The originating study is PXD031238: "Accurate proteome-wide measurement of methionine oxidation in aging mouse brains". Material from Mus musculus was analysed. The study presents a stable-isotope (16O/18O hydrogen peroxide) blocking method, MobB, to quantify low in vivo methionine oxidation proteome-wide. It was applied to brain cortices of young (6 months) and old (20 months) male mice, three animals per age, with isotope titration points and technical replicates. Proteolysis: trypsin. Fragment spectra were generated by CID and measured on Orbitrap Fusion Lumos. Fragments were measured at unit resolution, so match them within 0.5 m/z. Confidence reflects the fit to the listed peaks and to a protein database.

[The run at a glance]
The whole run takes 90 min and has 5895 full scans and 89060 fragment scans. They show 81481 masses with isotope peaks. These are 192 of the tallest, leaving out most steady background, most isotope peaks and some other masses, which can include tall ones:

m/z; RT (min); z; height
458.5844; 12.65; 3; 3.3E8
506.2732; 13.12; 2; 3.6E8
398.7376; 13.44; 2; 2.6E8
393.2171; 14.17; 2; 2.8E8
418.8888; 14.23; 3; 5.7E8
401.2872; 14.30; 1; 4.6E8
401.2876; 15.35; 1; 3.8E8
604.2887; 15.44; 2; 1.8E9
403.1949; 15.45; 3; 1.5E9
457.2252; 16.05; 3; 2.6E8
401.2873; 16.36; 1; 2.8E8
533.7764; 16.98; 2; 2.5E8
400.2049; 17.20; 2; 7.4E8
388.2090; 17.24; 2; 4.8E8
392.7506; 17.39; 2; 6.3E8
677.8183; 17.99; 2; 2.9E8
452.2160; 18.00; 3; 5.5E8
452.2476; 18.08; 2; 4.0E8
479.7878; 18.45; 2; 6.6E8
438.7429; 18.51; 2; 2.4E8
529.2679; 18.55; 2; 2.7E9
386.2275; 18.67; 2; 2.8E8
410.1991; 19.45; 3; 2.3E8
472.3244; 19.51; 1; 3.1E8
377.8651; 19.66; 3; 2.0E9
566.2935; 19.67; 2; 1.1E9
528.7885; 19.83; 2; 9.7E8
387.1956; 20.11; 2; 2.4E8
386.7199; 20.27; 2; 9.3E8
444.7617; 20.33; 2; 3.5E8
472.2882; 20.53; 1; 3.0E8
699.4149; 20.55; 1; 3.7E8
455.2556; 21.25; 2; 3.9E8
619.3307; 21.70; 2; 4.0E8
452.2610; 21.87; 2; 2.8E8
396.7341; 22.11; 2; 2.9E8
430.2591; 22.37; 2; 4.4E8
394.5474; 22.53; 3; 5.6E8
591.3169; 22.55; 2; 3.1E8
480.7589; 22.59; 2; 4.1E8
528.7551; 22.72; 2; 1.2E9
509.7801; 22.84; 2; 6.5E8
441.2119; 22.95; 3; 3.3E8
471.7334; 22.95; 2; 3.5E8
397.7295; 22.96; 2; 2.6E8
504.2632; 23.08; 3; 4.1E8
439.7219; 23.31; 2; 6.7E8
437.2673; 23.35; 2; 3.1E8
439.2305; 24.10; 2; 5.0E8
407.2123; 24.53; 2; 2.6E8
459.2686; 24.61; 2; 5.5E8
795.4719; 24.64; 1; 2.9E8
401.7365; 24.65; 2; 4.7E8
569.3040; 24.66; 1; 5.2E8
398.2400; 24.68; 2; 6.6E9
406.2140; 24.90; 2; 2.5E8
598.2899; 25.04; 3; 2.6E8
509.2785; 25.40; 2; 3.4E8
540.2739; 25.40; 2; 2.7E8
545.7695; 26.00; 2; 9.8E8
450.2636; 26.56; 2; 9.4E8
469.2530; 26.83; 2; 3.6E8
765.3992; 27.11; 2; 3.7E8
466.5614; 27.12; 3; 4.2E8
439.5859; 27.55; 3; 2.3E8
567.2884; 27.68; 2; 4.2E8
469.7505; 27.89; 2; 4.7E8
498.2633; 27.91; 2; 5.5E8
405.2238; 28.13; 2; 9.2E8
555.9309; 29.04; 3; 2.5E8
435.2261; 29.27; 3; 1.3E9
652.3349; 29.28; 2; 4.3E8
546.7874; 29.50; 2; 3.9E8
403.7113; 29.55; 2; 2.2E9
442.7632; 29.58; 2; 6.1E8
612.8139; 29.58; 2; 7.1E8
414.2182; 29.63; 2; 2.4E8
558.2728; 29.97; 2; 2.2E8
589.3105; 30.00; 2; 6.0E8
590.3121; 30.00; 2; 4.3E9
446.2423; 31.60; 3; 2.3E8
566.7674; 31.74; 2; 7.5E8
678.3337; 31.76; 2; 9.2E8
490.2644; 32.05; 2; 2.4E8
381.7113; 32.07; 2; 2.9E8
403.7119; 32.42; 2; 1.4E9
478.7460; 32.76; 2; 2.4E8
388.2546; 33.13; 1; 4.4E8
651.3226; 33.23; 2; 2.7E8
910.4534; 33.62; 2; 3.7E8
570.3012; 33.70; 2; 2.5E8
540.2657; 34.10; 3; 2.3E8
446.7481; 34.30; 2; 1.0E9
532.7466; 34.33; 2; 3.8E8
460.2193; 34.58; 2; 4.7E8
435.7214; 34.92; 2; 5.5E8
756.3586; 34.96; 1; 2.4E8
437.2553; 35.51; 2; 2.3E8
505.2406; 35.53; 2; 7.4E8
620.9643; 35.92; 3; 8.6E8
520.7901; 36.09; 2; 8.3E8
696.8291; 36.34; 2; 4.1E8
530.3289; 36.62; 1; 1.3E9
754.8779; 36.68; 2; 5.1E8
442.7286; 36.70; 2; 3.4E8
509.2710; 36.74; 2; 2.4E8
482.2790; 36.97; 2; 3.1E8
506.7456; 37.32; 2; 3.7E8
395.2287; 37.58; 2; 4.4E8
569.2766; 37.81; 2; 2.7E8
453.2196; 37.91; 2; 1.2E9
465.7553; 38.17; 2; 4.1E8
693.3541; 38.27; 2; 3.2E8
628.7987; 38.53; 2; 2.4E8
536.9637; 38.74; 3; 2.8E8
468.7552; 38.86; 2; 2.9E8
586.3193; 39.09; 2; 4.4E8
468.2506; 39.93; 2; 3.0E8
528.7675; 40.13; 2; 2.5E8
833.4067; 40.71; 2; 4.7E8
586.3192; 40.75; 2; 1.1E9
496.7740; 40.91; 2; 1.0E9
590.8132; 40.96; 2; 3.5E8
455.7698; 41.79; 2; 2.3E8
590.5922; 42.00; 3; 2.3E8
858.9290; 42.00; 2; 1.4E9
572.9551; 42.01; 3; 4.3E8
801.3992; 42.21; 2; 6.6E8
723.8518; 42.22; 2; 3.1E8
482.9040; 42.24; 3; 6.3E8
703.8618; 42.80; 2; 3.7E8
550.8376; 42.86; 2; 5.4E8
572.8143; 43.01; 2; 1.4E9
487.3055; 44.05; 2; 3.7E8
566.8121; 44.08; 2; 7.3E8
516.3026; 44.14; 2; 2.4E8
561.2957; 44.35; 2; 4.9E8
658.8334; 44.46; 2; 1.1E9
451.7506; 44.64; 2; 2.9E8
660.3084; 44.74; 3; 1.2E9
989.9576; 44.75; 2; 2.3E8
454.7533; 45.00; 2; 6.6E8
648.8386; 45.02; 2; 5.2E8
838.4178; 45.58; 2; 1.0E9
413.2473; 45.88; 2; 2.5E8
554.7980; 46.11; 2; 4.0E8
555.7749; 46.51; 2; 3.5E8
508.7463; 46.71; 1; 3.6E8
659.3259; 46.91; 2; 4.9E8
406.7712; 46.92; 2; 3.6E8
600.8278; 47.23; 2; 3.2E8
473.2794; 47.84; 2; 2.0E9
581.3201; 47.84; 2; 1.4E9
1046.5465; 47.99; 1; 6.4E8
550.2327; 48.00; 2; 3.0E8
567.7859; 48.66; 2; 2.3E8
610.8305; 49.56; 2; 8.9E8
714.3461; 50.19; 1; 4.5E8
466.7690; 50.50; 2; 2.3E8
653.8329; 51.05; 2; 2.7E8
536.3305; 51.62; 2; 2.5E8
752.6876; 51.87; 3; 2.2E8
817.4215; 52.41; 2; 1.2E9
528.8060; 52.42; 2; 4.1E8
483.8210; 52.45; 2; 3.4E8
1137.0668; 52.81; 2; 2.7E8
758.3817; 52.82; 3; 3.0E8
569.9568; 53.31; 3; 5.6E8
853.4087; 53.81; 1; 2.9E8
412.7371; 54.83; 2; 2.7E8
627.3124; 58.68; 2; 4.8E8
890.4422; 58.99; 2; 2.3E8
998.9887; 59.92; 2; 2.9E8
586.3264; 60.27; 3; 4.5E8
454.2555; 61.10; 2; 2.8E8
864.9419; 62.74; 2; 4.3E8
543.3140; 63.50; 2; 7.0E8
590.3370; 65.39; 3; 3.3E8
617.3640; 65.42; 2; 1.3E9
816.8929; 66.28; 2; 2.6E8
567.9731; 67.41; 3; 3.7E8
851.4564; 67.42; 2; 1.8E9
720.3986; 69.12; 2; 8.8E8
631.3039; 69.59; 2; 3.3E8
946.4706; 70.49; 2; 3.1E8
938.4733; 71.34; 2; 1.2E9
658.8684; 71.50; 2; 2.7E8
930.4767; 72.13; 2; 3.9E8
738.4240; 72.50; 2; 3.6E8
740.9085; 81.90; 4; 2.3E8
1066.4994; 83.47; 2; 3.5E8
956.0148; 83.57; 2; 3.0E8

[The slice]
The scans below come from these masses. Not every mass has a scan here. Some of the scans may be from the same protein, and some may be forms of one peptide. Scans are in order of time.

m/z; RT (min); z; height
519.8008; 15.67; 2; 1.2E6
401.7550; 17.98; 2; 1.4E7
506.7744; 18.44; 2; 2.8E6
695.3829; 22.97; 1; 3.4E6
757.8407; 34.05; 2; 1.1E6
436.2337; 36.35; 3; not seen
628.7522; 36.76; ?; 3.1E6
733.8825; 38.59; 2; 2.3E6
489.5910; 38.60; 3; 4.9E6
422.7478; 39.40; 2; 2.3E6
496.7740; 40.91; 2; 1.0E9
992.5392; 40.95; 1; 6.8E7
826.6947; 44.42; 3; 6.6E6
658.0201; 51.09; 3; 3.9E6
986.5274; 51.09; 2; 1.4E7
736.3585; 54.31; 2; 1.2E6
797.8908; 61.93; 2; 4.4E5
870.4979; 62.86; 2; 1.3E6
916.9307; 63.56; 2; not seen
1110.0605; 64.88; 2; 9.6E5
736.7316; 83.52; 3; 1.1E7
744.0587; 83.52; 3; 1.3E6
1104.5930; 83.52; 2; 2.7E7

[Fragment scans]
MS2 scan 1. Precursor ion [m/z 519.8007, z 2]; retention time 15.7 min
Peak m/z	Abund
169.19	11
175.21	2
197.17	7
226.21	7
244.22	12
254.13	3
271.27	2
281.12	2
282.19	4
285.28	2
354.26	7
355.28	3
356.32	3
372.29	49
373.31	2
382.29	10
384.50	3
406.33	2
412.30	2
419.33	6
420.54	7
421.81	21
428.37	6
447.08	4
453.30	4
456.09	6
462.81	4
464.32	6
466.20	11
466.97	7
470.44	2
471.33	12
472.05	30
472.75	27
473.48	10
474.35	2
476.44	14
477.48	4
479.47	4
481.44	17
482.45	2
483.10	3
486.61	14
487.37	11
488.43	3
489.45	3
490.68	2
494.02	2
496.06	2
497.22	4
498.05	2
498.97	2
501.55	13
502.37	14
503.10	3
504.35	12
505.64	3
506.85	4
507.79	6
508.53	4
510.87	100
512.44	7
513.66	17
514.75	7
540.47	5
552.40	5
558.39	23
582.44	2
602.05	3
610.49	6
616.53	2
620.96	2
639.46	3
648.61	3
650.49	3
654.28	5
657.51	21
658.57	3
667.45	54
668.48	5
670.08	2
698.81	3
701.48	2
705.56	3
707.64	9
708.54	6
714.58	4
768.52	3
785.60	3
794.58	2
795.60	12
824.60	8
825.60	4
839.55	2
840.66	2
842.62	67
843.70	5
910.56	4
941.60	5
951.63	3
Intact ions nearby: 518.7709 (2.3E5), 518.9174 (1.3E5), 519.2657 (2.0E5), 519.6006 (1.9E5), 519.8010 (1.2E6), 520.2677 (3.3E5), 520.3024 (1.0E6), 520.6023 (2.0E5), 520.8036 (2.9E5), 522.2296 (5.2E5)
Candidate: PVGQVADKPK [99%]
Fragment annotation: 244.22 [y_2] | 372.29 [y_3] | 487.37 [y_4] | 558.39 [y_5] | 657.51 [y_6] | 785.60 [y_7] | 842.62 [y_8] | 421.81 [y_8^2] | 941.60 [y_9] | 471.33 [y_9^2] | 197.17 [b_2] | 382.29 [b_4] | 481.44 [b_5] | 552.40 [b_6] | 667.45 [b_7] | 795.60 [b_8] | 540.47 [y_5-18] | 768.52 [y_7-17] | 824.60 [y_8-18] | 464.32 [b_5-17] | 650.49 [b_7-17] | 169.19 [a_2] | 510.87 [p-18^2] | 373.31 [y_3 iso1] | 482.45 [b_5 iso1] | 488.43 [y_4 iso1] | 658.57 [y_6 iso1] | 668.48 [b_7 iso1] | 843.70 [y_8 iso1]

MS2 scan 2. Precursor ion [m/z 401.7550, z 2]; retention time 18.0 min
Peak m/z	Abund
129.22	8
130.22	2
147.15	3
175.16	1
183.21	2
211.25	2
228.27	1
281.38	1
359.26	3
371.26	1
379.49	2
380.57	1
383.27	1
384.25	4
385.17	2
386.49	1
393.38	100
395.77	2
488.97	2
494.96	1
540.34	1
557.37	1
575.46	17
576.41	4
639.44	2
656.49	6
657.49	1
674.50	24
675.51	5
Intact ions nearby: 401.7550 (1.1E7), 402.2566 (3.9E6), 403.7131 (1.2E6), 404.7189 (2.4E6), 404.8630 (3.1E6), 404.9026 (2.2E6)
Candidate: KVSELVK [99%]
Fragment annotation: 147.15 [y_1] | 359.26 [y_3] | 575.46 [y_5] | 674.50 [y_6] | 129.22 [y_1-18] | 576.41 [y_5 iso1] | 675.51 [y_6 iso1]

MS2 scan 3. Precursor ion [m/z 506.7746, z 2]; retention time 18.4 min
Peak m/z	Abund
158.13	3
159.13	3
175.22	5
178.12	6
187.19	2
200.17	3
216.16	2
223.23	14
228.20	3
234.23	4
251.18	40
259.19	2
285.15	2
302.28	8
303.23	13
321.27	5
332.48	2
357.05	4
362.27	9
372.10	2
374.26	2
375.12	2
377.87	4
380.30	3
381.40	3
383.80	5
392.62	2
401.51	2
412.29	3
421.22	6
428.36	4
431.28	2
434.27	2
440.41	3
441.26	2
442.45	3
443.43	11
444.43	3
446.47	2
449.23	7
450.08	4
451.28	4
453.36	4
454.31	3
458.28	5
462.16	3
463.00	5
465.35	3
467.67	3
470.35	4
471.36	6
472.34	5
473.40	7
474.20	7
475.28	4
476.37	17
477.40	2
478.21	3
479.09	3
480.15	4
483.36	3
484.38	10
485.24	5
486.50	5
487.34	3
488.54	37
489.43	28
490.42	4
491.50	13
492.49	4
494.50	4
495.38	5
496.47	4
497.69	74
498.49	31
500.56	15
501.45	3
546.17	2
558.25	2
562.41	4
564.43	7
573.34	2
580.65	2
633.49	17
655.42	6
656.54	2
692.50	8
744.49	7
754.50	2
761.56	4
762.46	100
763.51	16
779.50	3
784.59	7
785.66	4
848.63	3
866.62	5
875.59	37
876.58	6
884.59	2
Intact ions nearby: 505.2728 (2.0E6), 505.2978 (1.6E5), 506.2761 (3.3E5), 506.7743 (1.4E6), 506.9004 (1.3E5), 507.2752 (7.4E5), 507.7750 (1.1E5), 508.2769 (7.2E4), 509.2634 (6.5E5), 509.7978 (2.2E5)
Candidate: HLEALQSSK [99%]
Fragment annotation: 234.23 [y_2] | 321.27 [y_3] | 562.41 [y_5] | 633.49 [y_6] | 762.46 [y_7] | 875.59 [y_8] | 251.18 [b_2] | 380.30 [b_3] | 564.43 [b_5] | 692.50 [b_6] | 779.50 [b_7] | 866.62 [b_8] | 303.23 [y_3-18] | 431.28 [y_4-18] | 744.49 [y_7-18] | 362.27 [b_3-18] | 761.56 [b_7-18] | 223.23 [a_2] | 497.69 [p-18^2] | 763.51 [y_7 iso1] | 876.58 [y_8 iso1]

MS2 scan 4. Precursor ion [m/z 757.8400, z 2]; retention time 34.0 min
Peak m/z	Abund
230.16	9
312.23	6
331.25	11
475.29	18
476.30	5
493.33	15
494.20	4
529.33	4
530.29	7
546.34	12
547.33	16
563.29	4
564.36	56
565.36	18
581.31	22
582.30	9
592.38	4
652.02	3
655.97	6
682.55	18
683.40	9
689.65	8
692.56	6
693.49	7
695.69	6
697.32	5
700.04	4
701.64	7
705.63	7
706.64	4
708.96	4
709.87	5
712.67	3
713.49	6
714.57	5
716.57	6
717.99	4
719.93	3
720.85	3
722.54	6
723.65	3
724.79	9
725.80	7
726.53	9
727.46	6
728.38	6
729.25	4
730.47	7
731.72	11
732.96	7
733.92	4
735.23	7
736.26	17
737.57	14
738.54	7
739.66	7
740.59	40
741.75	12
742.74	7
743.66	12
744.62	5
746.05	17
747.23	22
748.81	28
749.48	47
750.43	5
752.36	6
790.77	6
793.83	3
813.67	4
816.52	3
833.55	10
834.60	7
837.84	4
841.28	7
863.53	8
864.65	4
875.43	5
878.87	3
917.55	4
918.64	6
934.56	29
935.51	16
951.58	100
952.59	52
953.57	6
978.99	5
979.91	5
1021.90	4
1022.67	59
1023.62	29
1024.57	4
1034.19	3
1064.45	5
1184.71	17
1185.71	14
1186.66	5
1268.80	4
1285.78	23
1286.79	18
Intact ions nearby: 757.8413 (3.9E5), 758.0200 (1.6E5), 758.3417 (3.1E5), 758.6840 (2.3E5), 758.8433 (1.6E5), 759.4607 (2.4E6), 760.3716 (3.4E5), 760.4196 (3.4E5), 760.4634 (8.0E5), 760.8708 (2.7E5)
Candidate: NNTYAPTATSYTPN [99%]
Fragment annotation: 230.16 [y_2] | 331.25 [y_3] | 581.31 [y_5] | 682.55 [y_6] | 951.58 [y_9] | 1022.67 [y_10] | 1185.71 [y_11] | 493.33 [b_4] | 564.36 [b_5] | 833.55 [b_8] | 934.56 [b_9] | 1184.71 [b_11] | 1285.78 [b_12] | 312.23 [b_3-18] | 475.29 [b_4-18] | 546.34 [b_5-18] | 547.33 [b_5-17] | 816.52 [b_8-17] | 917.55 [b_9-17] | 748.81 [p-18^2] | 494.20 [b_4 iso1] | 565.36 [b_5 iso1] | 582.30 [y_5 iso1] | 683.40 [y_6 iso1] | 834.60 [b_8 iso1] | 935.51 [b_9 iso1] | 952.59 [y_9 iso1] | 1023.62 [y_10 iso1] | 1186.66 [y_11 iso1]

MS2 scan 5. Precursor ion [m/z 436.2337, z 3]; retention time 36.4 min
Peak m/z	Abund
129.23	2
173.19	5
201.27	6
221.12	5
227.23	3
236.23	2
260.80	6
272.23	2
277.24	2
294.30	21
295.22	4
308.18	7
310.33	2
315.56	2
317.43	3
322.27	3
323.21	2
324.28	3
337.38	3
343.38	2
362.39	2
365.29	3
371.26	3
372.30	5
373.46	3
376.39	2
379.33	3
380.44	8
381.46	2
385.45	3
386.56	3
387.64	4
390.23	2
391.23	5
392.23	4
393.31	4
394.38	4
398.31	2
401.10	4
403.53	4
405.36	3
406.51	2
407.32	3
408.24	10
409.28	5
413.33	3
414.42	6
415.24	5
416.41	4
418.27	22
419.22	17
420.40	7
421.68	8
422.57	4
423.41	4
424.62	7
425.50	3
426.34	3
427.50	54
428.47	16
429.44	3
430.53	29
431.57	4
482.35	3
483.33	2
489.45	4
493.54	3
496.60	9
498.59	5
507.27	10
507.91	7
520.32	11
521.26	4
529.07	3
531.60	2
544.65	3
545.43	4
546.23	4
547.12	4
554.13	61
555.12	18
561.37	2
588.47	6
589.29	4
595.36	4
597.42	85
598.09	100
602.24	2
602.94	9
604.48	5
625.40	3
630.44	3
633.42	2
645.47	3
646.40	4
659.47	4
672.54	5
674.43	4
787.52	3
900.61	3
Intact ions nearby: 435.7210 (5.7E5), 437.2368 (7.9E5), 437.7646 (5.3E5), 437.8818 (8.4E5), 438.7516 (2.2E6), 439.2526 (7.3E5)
Candidate: ISDTEKLPEFK [90%]
Fragment annotation: 294.30 [y_2] | 423.41 [y_3] | 520.32 [y_4] | 633.42 [y_5] | 496.60 [y_8^2] | 554.13 [y_9^2] | 597.42 [y_10^2] | 201.27 [b_2] | 674.43 [b_6] | 787.52 [b_7] | 507.27 [b_9^2] | 430.53 [p-18^3] | 521.26 [y_4 iso1]

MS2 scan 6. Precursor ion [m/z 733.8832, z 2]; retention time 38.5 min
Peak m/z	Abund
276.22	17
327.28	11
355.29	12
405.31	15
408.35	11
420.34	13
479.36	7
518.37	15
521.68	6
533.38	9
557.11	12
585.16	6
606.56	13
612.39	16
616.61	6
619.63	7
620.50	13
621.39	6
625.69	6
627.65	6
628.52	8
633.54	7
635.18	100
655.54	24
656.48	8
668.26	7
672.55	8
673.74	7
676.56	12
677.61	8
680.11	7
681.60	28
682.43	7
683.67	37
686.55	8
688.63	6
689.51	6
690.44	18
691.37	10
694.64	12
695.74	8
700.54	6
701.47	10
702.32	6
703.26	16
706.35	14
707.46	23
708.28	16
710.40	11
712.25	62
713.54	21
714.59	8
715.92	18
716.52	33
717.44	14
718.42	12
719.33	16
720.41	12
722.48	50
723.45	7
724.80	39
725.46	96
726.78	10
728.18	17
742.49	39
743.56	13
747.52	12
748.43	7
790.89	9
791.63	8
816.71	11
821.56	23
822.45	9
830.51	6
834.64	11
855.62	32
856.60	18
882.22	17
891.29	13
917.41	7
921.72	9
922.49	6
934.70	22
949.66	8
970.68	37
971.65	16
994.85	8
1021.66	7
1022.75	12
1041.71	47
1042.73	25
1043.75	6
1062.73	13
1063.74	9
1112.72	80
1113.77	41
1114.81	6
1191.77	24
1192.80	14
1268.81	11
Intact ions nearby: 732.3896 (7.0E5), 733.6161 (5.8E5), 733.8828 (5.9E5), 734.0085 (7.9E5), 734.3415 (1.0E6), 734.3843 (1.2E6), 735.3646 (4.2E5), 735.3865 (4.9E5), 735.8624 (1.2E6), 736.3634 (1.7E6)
Candidate: TPGVAADLSHIETR [99%]
Fragment annotation: 276.22 [y_2] | 405.31 [y_3] | 518.37 [y_4] | 655.54 [y_5] | 742.49 [y_6] | 855.62 [y_7] | 970.68 [y_8] | 1041.71 [y_9] | 1112.72 [y_10] | 557.11 [y_10^2] | 606.56 [y_11^2] | 1268.81 [y_12] | 635.18 [y_12^2] | 683.67 [y_13^2] | 355.29 [b_4] | 612.39 [b_7] | 949.66 [b_10] | 1062.73 [b_11] | 1191.77 [b_12] | 408.35 [b_5-18] | 479.36 [b_6-18] | 707.46 [b_8-18] | 327.28 [a_4] | 724.80 [p-18^2] | 656.48 [y_5 iso1] | 743.56 [y_6 iso1] | 856.60 [y_7 iso1] | 971.65 [y_8 iso1] | 1042.73 [y_9 iso1] | 1063.74 [b_11 iso1] | 1113.77 [y_10 iso1] | 1192.80 [b_12 iso1]

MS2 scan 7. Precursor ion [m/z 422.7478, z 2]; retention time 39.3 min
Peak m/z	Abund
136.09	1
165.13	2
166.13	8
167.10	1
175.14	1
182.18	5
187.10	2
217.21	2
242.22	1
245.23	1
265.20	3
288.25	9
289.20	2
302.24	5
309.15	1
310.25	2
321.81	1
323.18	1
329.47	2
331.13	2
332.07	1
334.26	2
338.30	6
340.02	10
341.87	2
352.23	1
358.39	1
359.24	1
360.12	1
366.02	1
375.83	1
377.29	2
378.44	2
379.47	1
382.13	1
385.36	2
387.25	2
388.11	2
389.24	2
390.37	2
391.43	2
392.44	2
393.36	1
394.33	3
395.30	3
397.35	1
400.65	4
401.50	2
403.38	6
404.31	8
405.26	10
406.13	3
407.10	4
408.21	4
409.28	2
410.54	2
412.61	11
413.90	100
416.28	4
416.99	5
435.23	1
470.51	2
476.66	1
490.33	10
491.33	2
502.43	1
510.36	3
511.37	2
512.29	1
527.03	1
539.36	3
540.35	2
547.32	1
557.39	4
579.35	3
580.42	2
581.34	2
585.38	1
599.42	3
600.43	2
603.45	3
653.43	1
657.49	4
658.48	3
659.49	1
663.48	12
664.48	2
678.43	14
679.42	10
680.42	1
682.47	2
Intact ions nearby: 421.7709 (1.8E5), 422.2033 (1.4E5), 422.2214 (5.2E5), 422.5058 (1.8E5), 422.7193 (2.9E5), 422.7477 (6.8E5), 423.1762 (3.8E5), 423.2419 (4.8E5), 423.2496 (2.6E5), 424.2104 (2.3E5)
Candidate: QILSDLR [45%]; or QLLSDLR [45%]
Fragment annotation for the first candidate: 288.25 [y_2] | 403.38 [y_3] | 490.33 [y_4] | 603.45 [y_5] | 302.24 [y_5^2] | 557.39 [b_5] | 338.30 [b_3-17] | 539.36 [b_5-18] | 413.90 [p-18^2] | 491.33 [y_4 iso1]

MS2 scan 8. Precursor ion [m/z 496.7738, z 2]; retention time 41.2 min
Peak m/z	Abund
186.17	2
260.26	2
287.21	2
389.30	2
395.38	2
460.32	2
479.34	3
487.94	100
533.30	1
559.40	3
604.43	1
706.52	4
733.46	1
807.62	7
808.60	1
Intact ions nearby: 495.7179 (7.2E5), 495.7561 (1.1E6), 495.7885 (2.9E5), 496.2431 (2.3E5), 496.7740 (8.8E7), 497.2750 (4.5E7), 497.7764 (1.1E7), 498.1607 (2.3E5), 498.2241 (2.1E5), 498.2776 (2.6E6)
Candidate: ANTFVAELK [99%]
Fragment annotation: 260.26 [y_2] | 389.30 [y_3] | 460.32 [y_4] | 559.40 [y_5] | 706.52 [y_6] | 807.62 [y_7] | 186.17 [b_2] | 287.21 [b_3] | 533.30 [b_5] | 604.43 [b_6] | 733.46 [b_7] | 487.94 [p-18^2] | 808.60 [y_7 iso1]

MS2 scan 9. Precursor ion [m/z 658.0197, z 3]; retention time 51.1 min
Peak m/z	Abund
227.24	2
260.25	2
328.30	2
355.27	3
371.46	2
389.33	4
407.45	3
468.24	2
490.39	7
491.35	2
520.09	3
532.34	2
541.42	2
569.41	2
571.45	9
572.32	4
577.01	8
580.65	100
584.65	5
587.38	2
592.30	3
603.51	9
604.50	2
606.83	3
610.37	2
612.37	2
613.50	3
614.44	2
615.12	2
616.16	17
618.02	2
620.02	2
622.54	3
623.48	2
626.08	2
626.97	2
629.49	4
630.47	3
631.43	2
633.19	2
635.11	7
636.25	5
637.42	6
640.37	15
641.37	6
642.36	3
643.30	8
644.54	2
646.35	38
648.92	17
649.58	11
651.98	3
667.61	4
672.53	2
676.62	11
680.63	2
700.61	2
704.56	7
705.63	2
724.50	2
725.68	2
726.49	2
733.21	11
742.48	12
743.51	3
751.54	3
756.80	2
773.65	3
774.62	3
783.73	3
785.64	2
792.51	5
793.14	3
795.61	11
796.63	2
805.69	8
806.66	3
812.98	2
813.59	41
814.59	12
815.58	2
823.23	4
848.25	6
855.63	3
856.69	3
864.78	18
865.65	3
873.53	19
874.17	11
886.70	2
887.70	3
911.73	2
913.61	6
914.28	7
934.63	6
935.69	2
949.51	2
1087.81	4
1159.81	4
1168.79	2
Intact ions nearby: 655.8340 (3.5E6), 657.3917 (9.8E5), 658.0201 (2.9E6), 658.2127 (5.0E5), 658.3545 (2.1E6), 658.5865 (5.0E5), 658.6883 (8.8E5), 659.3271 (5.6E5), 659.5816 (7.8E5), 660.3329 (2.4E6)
Candidate: IITN[Deamidated]GELAPQETTITEIK [95%]
Fragment annotation: 389.33 [y_3] | 490.39 [y_4] | 603.51 [y_5] | 704.56 [y_6] | 805.69 [y_7] | 934.63 [y_8] | 1159.81 [y_10] | 580.65 [y_10^2] | 616.16 [y_11^2] | 823.23 [y_15^2] | 873.53 [y_16^2] | 227.24 [b_2] | 328.30 [b_3] | 629.49 [b_6] | 742.48 [b_7] | 813.59 [b_8] | 792.51 [b_15^2] | 913.61 [b_17^2] | 571.45 [y_10-18^2] | 864.78 [y_16-18^2] | 612.37 [b_6-17] | 724.50 [b_7-18] | 795.61 [b_8-18] | 676.62 [b_13-18^2] | 733.21 [b_14-18^2] | 491.35 [y_4 iso1] | 604.50 [y_5 iso1] | 705.63 [y_6 iso1] | 743.51 [b_7 iso1] | 796.63 [b_8-18 iso1] | 806.66 [y_7 iso1] | 814.59 [b_8 iso1] | 935.69 [y_8 iso1]

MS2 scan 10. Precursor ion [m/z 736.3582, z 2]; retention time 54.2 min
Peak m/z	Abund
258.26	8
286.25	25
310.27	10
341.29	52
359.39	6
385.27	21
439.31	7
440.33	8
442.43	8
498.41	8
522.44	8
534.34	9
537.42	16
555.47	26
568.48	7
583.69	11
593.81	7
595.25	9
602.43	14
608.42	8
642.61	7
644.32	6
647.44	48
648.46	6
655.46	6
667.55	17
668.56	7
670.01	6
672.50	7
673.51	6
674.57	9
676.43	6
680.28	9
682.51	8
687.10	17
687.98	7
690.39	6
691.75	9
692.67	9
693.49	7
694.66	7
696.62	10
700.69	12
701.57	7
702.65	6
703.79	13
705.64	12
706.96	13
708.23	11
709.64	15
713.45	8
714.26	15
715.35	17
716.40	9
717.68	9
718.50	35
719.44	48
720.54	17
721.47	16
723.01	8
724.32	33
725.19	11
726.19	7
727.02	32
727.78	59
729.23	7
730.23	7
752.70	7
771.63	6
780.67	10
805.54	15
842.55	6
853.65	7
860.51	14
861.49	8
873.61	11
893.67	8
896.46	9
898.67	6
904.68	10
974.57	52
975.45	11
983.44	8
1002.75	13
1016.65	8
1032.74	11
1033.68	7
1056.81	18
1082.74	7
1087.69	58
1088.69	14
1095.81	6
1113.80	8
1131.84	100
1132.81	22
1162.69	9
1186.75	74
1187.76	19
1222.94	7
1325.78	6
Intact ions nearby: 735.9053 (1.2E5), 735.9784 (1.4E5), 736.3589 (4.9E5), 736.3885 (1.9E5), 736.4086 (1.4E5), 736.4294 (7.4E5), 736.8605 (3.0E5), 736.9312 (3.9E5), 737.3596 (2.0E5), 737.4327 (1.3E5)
Candidate: VWVLNEEYEYK [99%]
Fragment annotation: 310.27 [y_2] | 439.31 [y_3] | 602.43 [y_4] | 860.51 [y_6] | 974.57 [y_7] | 1087.69 [y_8] | 1186.75 [y_9] | 687.10 [y_10^2] | 286.25 [b_2] | 385.27 [b_3] | 498.41 [b_4] | 1162.69 [b_9] | 1325.78 [b_10] | 853.65 [b_7-17] | 1016.65 [b_8-17] | 258.26 [a_2] | 713.45 [y_5-18 or a_6] | 727.78 [p-18^2] | 861.49 [y_6 iso1] | 975.45 [y_7 iso1] | 1088.69 [y_8 iso1] | 1187.76 [y_9 iso1]

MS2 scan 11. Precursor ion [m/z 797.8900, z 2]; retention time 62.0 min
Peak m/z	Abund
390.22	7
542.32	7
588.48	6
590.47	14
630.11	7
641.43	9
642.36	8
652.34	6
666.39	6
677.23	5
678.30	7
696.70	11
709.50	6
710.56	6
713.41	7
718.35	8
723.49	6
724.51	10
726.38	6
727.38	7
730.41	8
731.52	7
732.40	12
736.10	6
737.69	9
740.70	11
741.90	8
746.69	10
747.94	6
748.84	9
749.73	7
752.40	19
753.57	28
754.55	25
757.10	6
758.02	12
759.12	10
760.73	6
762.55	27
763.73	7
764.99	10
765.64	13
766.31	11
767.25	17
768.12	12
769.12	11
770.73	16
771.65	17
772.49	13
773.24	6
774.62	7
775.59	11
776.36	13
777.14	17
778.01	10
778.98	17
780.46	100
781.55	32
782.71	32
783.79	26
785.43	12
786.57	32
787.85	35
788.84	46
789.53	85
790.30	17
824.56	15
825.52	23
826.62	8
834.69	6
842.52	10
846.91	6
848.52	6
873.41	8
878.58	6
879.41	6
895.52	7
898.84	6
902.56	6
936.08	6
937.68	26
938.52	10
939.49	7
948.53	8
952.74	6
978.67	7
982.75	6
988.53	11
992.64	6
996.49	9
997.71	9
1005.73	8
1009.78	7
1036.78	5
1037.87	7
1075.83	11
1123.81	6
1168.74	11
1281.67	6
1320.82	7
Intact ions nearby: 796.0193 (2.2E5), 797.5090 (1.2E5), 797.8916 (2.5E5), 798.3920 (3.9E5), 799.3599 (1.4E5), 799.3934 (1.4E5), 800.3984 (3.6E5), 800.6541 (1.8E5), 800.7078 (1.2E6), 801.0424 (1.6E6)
Candidate: QEDWVLAYSLDQK [99%]
Fragment annotation: 390.22 [y_3] | 590.47 [y_5] | 753.57 [y_6] | 937.68 [y_8] | 1036.78 [y_9] | 771.65 [b_6] | 842.52 [b_7] | 1005.73 [b_8] | 542.32 [b_4-17] | 641.43 [b_5-17] | 825.52 [b_7-17] | 988.53 [b_8-17] | 824.56 [y_7 or b_7-18] | 788.84 [p-18^2] | 826.62 [b_7-17 iso1] | 938.52 [y_8 iso1]

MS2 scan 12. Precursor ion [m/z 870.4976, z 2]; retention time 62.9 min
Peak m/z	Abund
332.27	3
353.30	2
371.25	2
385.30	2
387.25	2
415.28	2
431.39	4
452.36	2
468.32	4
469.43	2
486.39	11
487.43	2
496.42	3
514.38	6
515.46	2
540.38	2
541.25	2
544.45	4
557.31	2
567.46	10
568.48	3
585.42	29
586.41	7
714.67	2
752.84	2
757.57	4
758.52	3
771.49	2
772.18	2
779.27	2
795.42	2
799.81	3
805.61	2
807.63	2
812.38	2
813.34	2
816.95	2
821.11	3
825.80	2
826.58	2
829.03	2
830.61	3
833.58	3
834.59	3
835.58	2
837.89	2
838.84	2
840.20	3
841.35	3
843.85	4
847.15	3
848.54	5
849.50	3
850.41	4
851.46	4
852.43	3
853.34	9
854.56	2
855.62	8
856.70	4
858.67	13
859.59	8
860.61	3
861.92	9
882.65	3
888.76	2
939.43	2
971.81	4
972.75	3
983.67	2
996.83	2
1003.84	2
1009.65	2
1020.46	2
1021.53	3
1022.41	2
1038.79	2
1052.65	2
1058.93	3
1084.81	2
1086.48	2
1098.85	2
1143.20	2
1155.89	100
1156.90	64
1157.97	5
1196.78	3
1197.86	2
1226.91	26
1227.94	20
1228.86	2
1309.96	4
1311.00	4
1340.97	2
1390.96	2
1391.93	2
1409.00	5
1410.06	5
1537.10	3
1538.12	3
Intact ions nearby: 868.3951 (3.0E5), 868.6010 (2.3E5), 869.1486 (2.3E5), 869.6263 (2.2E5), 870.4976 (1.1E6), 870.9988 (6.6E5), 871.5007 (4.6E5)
Candidate: VVDSLAPSITNVLVQGK [99%]
Fragment annotation: 332.27 [y_3] | 431.39 [y_4] | 544.45 [y_5] | 757.57 [y_7] | 858.67 [y_8] | 971.81 [y_9] | 1155.89 [y_11] | 1226.91 [y_12] | 514.38 [b_5] | 585.42 [b_6] | 882.65 [b_9] | 1196.78 [b_12] | 1309.96 [b_13] | 1537.10 [b_15] | 496.42 [b_5-18] | 567.46 [b_6-18] | 486.39 [a_5 or y_9^2] | 861.92 [p-18^2] | 515.46 [b_5 iso1] | 568.48 [b_6-18 iso1] | 586.41 [b_6 iso1] | 859.59 [y_8 iso1] | 1156.90 [y_11 iso1] | 1197.86 [b_12 iso1] | 1227.94 [y_12 iso1] | 1538.12 [b_15 iso1]

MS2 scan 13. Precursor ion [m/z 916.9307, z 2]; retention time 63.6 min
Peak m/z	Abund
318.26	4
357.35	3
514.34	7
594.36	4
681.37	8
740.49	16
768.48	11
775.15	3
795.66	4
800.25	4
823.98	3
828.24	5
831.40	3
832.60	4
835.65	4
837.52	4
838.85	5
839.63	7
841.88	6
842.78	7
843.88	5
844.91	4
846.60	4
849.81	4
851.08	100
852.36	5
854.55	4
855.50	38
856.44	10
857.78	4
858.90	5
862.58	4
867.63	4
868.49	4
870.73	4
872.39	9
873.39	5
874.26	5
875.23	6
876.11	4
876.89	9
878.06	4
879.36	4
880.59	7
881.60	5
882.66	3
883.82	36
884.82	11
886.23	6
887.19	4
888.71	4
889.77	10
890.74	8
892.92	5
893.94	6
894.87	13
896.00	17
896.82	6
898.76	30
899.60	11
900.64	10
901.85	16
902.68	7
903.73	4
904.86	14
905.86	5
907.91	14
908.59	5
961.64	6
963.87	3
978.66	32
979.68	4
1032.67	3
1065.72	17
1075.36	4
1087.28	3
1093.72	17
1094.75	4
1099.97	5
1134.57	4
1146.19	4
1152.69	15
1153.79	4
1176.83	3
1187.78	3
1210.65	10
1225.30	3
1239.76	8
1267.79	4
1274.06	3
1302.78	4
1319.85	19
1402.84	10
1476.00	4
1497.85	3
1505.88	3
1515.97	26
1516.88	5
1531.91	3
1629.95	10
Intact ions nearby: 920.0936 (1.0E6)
Candidate: LTSPDPEDPLSSYINAN [99%]
Fragment annotation: 318.26 [y_3] | 594.36 [y_5] | 681.37 [y_6] | 768.48 [y_7] | 978.66 [y_9] | 1093.72 [y_10] | 1319.85 [y_12] | 1531.91 [y_14] | 514.34 [b_5] | 740.49 [b_7] | 855.50 [b_8] | 1065.72 [b_10] | 1152.69 [b_11] | 1239.76 [b_12] | 1402.84 [b_13] | 1515.97 [b_14] | 1629.95 [b_15] | 961.64 [y_9-17] | 1302.78 [y_12-17] | 837.52 [b_8-18] | 1497.85 [b_14-18] | 907.91 [p-18^2] | 856.44 [b_8 iso1] | 979.68 [y_9 iso1] | 1094.75 [y_10 iso1] | 1153.79 [b_11 iso1] | 1516.88 [b_14 iso1]

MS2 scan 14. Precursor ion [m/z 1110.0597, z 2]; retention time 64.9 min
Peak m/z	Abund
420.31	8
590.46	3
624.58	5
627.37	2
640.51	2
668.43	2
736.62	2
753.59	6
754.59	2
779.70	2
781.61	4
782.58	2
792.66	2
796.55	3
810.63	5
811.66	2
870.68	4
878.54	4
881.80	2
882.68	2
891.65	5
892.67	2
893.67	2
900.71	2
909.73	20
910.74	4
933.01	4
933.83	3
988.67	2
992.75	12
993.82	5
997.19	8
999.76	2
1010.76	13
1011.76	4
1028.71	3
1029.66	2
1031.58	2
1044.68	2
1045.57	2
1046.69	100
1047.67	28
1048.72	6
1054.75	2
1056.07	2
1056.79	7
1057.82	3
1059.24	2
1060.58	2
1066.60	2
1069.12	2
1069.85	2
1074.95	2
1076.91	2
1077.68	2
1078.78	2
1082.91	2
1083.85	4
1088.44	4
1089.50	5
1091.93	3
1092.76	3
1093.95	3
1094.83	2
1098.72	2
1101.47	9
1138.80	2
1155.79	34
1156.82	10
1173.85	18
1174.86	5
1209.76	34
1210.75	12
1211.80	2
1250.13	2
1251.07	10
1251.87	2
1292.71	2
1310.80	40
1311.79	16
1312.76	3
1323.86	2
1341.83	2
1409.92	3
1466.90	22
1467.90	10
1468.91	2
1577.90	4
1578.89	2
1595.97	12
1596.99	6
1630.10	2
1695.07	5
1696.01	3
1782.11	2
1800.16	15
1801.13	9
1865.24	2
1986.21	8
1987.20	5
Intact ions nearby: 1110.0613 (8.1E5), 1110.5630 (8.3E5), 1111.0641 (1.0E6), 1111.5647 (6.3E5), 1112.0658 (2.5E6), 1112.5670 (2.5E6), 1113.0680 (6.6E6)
Candidate: ILQGLVEGVTYPAC[+47.9847]HGIWSK [40%]
Fragment annotation: 420.31 [y_3] | 590.46 [y_5] | 878.54 [y_7] | 1046.69 [y_9] | 1209.76 [y_10] | 1310.80 [y_11] | 1409.92 [y_12] | 1466.90 [y_13] | 1595.97 [y_14] | 1695.07 [y_15] | 997.19 [y_18^2] | 624.58 [b_6] | 753.59 [b_7] | 810.63 [b_8] | 909.73 [b_9] | 1010.76 [b_10] | 1173.85 [b_11] | 1800.16 [b_17] | 1986.21 [b_18] | 1577.90 [y_14-18] | 736.62 [b_7-17] | 792.66 [b_8-18] | 891.65 [b_9-18] | 992.75 [b_10-18] | 1155.79 [b_11-18] | 1782.11 [b_17-18] | 881.80 [a_9] | 1101.47 [p-18^2] | 754.59 [b_7 iso1] | 811.66 [b_8 iso1] | 910.74 [b_9 iso1] | 1011.76 [b_10 iso1] | 1047.67 [y_9 iso1] | 1174.86 [b_11 iso1] | 1210.75 [y_10 iso1] | 1311.79 [y_11 iso1] | 1467.90 [y_13 iso1] | 1596.99 [y_14 iso1] | 1696.01 [y_15 iso1] | 1801.13 [b_17 iso1] | 1987.20 [b_18 iso1]

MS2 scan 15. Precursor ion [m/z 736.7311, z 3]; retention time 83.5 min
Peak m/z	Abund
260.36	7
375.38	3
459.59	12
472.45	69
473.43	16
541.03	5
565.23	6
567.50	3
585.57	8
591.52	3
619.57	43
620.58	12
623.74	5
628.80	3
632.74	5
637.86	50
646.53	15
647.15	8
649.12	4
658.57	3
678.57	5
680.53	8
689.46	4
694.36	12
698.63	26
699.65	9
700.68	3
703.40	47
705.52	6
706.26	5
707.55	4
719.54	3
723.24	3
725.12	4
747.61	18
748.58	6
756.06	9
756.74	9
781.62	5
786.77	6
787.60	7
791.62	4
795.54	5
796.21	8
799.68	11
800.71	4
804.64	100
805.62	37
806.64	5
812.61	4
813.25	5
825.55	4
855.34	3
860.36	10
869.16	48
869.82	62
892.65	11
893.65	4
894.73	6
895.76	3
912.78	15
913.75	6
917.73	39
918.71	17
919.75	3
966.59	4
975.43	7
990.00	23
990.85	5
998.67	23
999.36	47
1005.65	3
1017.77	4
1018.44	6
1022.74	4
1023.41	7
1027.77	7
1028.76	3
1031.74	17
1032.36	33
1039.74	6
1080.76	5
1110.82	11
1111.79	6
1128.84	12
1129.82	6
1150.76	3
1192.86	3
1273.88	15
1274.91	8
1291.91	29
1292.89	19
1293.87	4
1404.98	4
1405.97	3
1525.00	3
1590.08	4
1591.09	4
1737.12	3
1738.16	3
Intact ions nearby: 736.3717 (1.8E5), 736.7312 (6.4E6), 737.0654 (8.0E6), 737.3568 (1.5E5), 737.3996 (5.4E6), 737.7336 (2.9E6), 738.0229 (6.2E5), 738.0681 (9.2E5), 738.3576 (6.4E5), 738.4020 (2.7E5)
Candidate: LVDGSLLTLDTYLGQFPDIK [99%]
Fragment annotation: 260.36 [y_2] | 375.38 [y_3] | 619.57 [y_5] | 747.61 [y_6] | 804.64 [y_7] | 917.73 [y_8] | 459.59 [y_8^2] | 1080.76 [y_9] | 541.03 [y_9^2] | 591.52 [y_10^2] | 649.12 [y_11^2] | 705.52 [y_12^2] | 756.06 [y_13^2] | 812.61 [y_14^2] | 998.67 [y_18^2] | 585.57 [b_6] | 698.63 [b_7] | 799.68 [b_8] | 912.78 [b_9] | 1027.77 [b_10] | 1128.84 [b_11] | 1291.91 [b_12] | 646.53 [b_12^2] | 1404.98 [b_13] | 1590.08 [b_15] | 1031.74 [b_19^2] | 787.60 [y_7-17] | 567.50 [b_6-18] | 781.62 [b_8-18] | 894.73 [b_9-18] | 1110.82 [b_11-18] | 1273.88 [b_12-18] | 694.36 [b_13-18^2] | 1022.74 [b_19-18^2] | 472.45 [y_4 or b_5] | 860.36 [b_16-18^2 or y_15-18^2] | 869.16 [y_15^2 or b_16^2] | 620.58 [y_5 iso1] | 699.65 [b_7 iso1] | 748.58 [y_6 iso1] | 800.71 [b_8 iso1] | 805.62 [y_7 iso1] | 895.76 [b_9-18 iso1] | 913.75 [b_9 iso1] | 918.71 [y_8 iso1] | 1028.76 [b_10 iso1] | 1111.79 [b_11-18 iso1] | 1129.82 [b_11 iso1] | 1274.91 [b_12-18 iso1] | 1292.89 [b_12 iso1] | 1405.97 [b_13 iso1] | 1591.09 [b_15 iso1]

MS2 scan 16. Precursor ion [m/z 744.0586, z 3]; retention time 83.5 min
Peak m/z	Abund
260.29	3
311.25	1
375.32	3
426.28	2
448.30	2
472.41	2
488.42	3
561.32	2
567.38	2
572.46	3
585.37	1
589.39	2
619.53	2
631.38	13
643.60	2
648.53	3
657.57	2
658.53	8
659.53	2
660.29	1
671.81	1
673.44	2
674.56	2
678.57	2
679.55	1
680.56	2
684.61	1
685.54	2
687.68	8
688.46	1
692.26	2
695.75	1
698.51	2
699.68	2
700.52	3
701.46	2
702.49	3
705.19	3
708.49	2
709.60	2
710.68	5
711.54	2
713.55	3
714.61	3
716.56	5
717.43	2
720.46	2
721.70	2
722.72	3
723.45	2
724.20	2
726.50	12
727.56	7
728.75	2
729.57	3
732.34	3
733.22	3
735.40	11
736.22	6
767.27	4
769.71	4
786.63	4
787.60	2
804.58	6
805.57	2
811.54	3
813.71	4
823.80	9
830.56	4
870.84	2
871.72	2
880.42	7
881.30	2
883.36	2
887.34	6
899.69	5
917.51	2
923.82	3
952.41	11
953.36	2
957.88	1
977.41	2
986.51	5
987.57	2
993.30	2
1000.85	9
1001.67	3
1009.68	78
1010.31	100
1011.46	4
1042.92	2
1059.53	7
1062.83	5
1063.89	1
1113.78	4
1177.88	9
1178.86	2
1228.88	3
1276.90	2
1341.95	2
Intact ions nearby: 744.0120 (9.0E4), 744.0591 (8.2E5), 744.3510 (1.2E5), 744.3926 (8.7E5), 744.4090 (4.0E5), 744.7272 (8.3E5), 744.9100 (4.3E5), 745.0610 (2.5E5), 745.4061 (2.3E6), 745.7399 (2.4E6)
Compared with scan 15, this peptide measures about 21.98 Da heavier. Recurring here: scan 15's b_7, y_2, y_3, y_5, y_7 and y_8. Moved by the same mass, divided by the ion's charge: scan 15's y_12^2 to 716.56, y_14^2 to 823.80, y_18^2 to 1009.68.
Candidate: LVDGSLLTLDTYLGQFPDIK with a sodium ion in place of a proton (+21.982 Da); the site is not settled [90%]
Fragment annotation: 260.29 [y_2] | 375.32 [y_3] | 619.53 [y_5] | 804.58 [y_7] | 917.51 [y_8] | 716.56 [y_12^2] | 823.80 [y_14^2] | 952.41 [y_17^2] | 1009.68 [y_18^2] | 698.51 [b_7] | 1000.85 [y_18-18^2 or y_18-17^2] | 805.57 [y_7 iso1]

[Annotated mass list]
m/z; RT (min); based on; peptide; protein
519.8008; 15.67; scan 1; PVGQVADKPK; Rtn1
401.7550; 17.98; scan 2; KVSELVK; Gdpd1
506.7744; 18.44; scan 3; HLEALQSSK; Amph
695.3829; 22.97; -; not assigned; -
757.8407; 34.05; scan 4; NNTYAPTATSYTPN; Gabra1
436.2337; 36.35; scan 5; ISDTEKLPEFK; Phkb
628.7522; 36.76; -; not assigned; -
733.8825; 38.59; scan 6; TPGVAADLSHIETR; Mdh2
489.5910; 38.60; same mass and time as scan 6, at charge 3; TPGVAADLSHIETR; Mdh2
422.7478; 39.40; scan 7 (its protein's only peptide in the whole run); QILSDLR (I or L uncertain); Prl8a6 (or a close relative) (rests on one peptide)
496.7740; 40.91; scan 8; ANTFVAELK; Mdh2
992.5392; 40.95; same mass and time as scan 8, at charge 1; ANTFVAELK; Mdh2
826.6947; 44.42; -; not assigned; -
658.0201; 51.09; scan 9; IITN[Deamidated]GELAPQETTITEIK; Ak5
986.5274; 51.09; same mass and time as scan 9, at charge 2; IITN[Deamidated]GELAPQETTITEIK; Ak5
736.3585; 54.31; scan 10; VWVLNEEYEYK; Gdpd1
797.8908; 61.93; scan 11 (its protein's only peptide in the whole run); QEDWVLAYSLDQK; Sorcs3 (rests on one peptide)
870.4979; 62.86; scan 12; VVDSLAPSITNVLVQGK; Phkb
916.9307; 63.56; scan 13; LTSPDPEDPLSSYINAN; Ptpn5
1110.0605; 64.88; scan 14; ILQGLVEGVTYPAC[+47.9847]HGIWSK (only a guess); Slc17a7 (or a close relative), if the peptide is right
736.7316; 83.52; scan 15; LVDGSLLTLDTYLGQFPDIK; Amph
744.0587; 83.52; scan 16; LVDGSLLTLDTYLGQFPDIK + a sodium ion in place of a proton (+21.982 Da) (site open); Amph
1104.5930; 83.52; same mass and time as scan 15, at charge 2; LVDGSLLTLDTYLGQFPDIK; Amph

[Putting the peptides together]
- Scans 2 and 10: 2 peptides of Lysophospholipase D GDPD1 (Gdpd1, Q9CRY7). These scans cover residues 162-168 and 277-287 of its 314 residues.
- Scans 3, 15 and 16: 2 peptides of Amphiphysin (Amph, Q7TQF7). These scans cover residues 113-132 and 151-159 of its 686 residues.
- Scans 5 and 12: 2 peptides of Phosphorylase b kinase regulatory subunit beta (Phkb, Q7TSH2). These scans cover residues 665-675 and 784-800 of its 1085 residues.
- Scans 6 and 8: 2 peptides of Malate dehydrogenase, mitochondrial (Mdh2, P08249). These scans cover residues 61-74 and 177-185 of its 338 residues.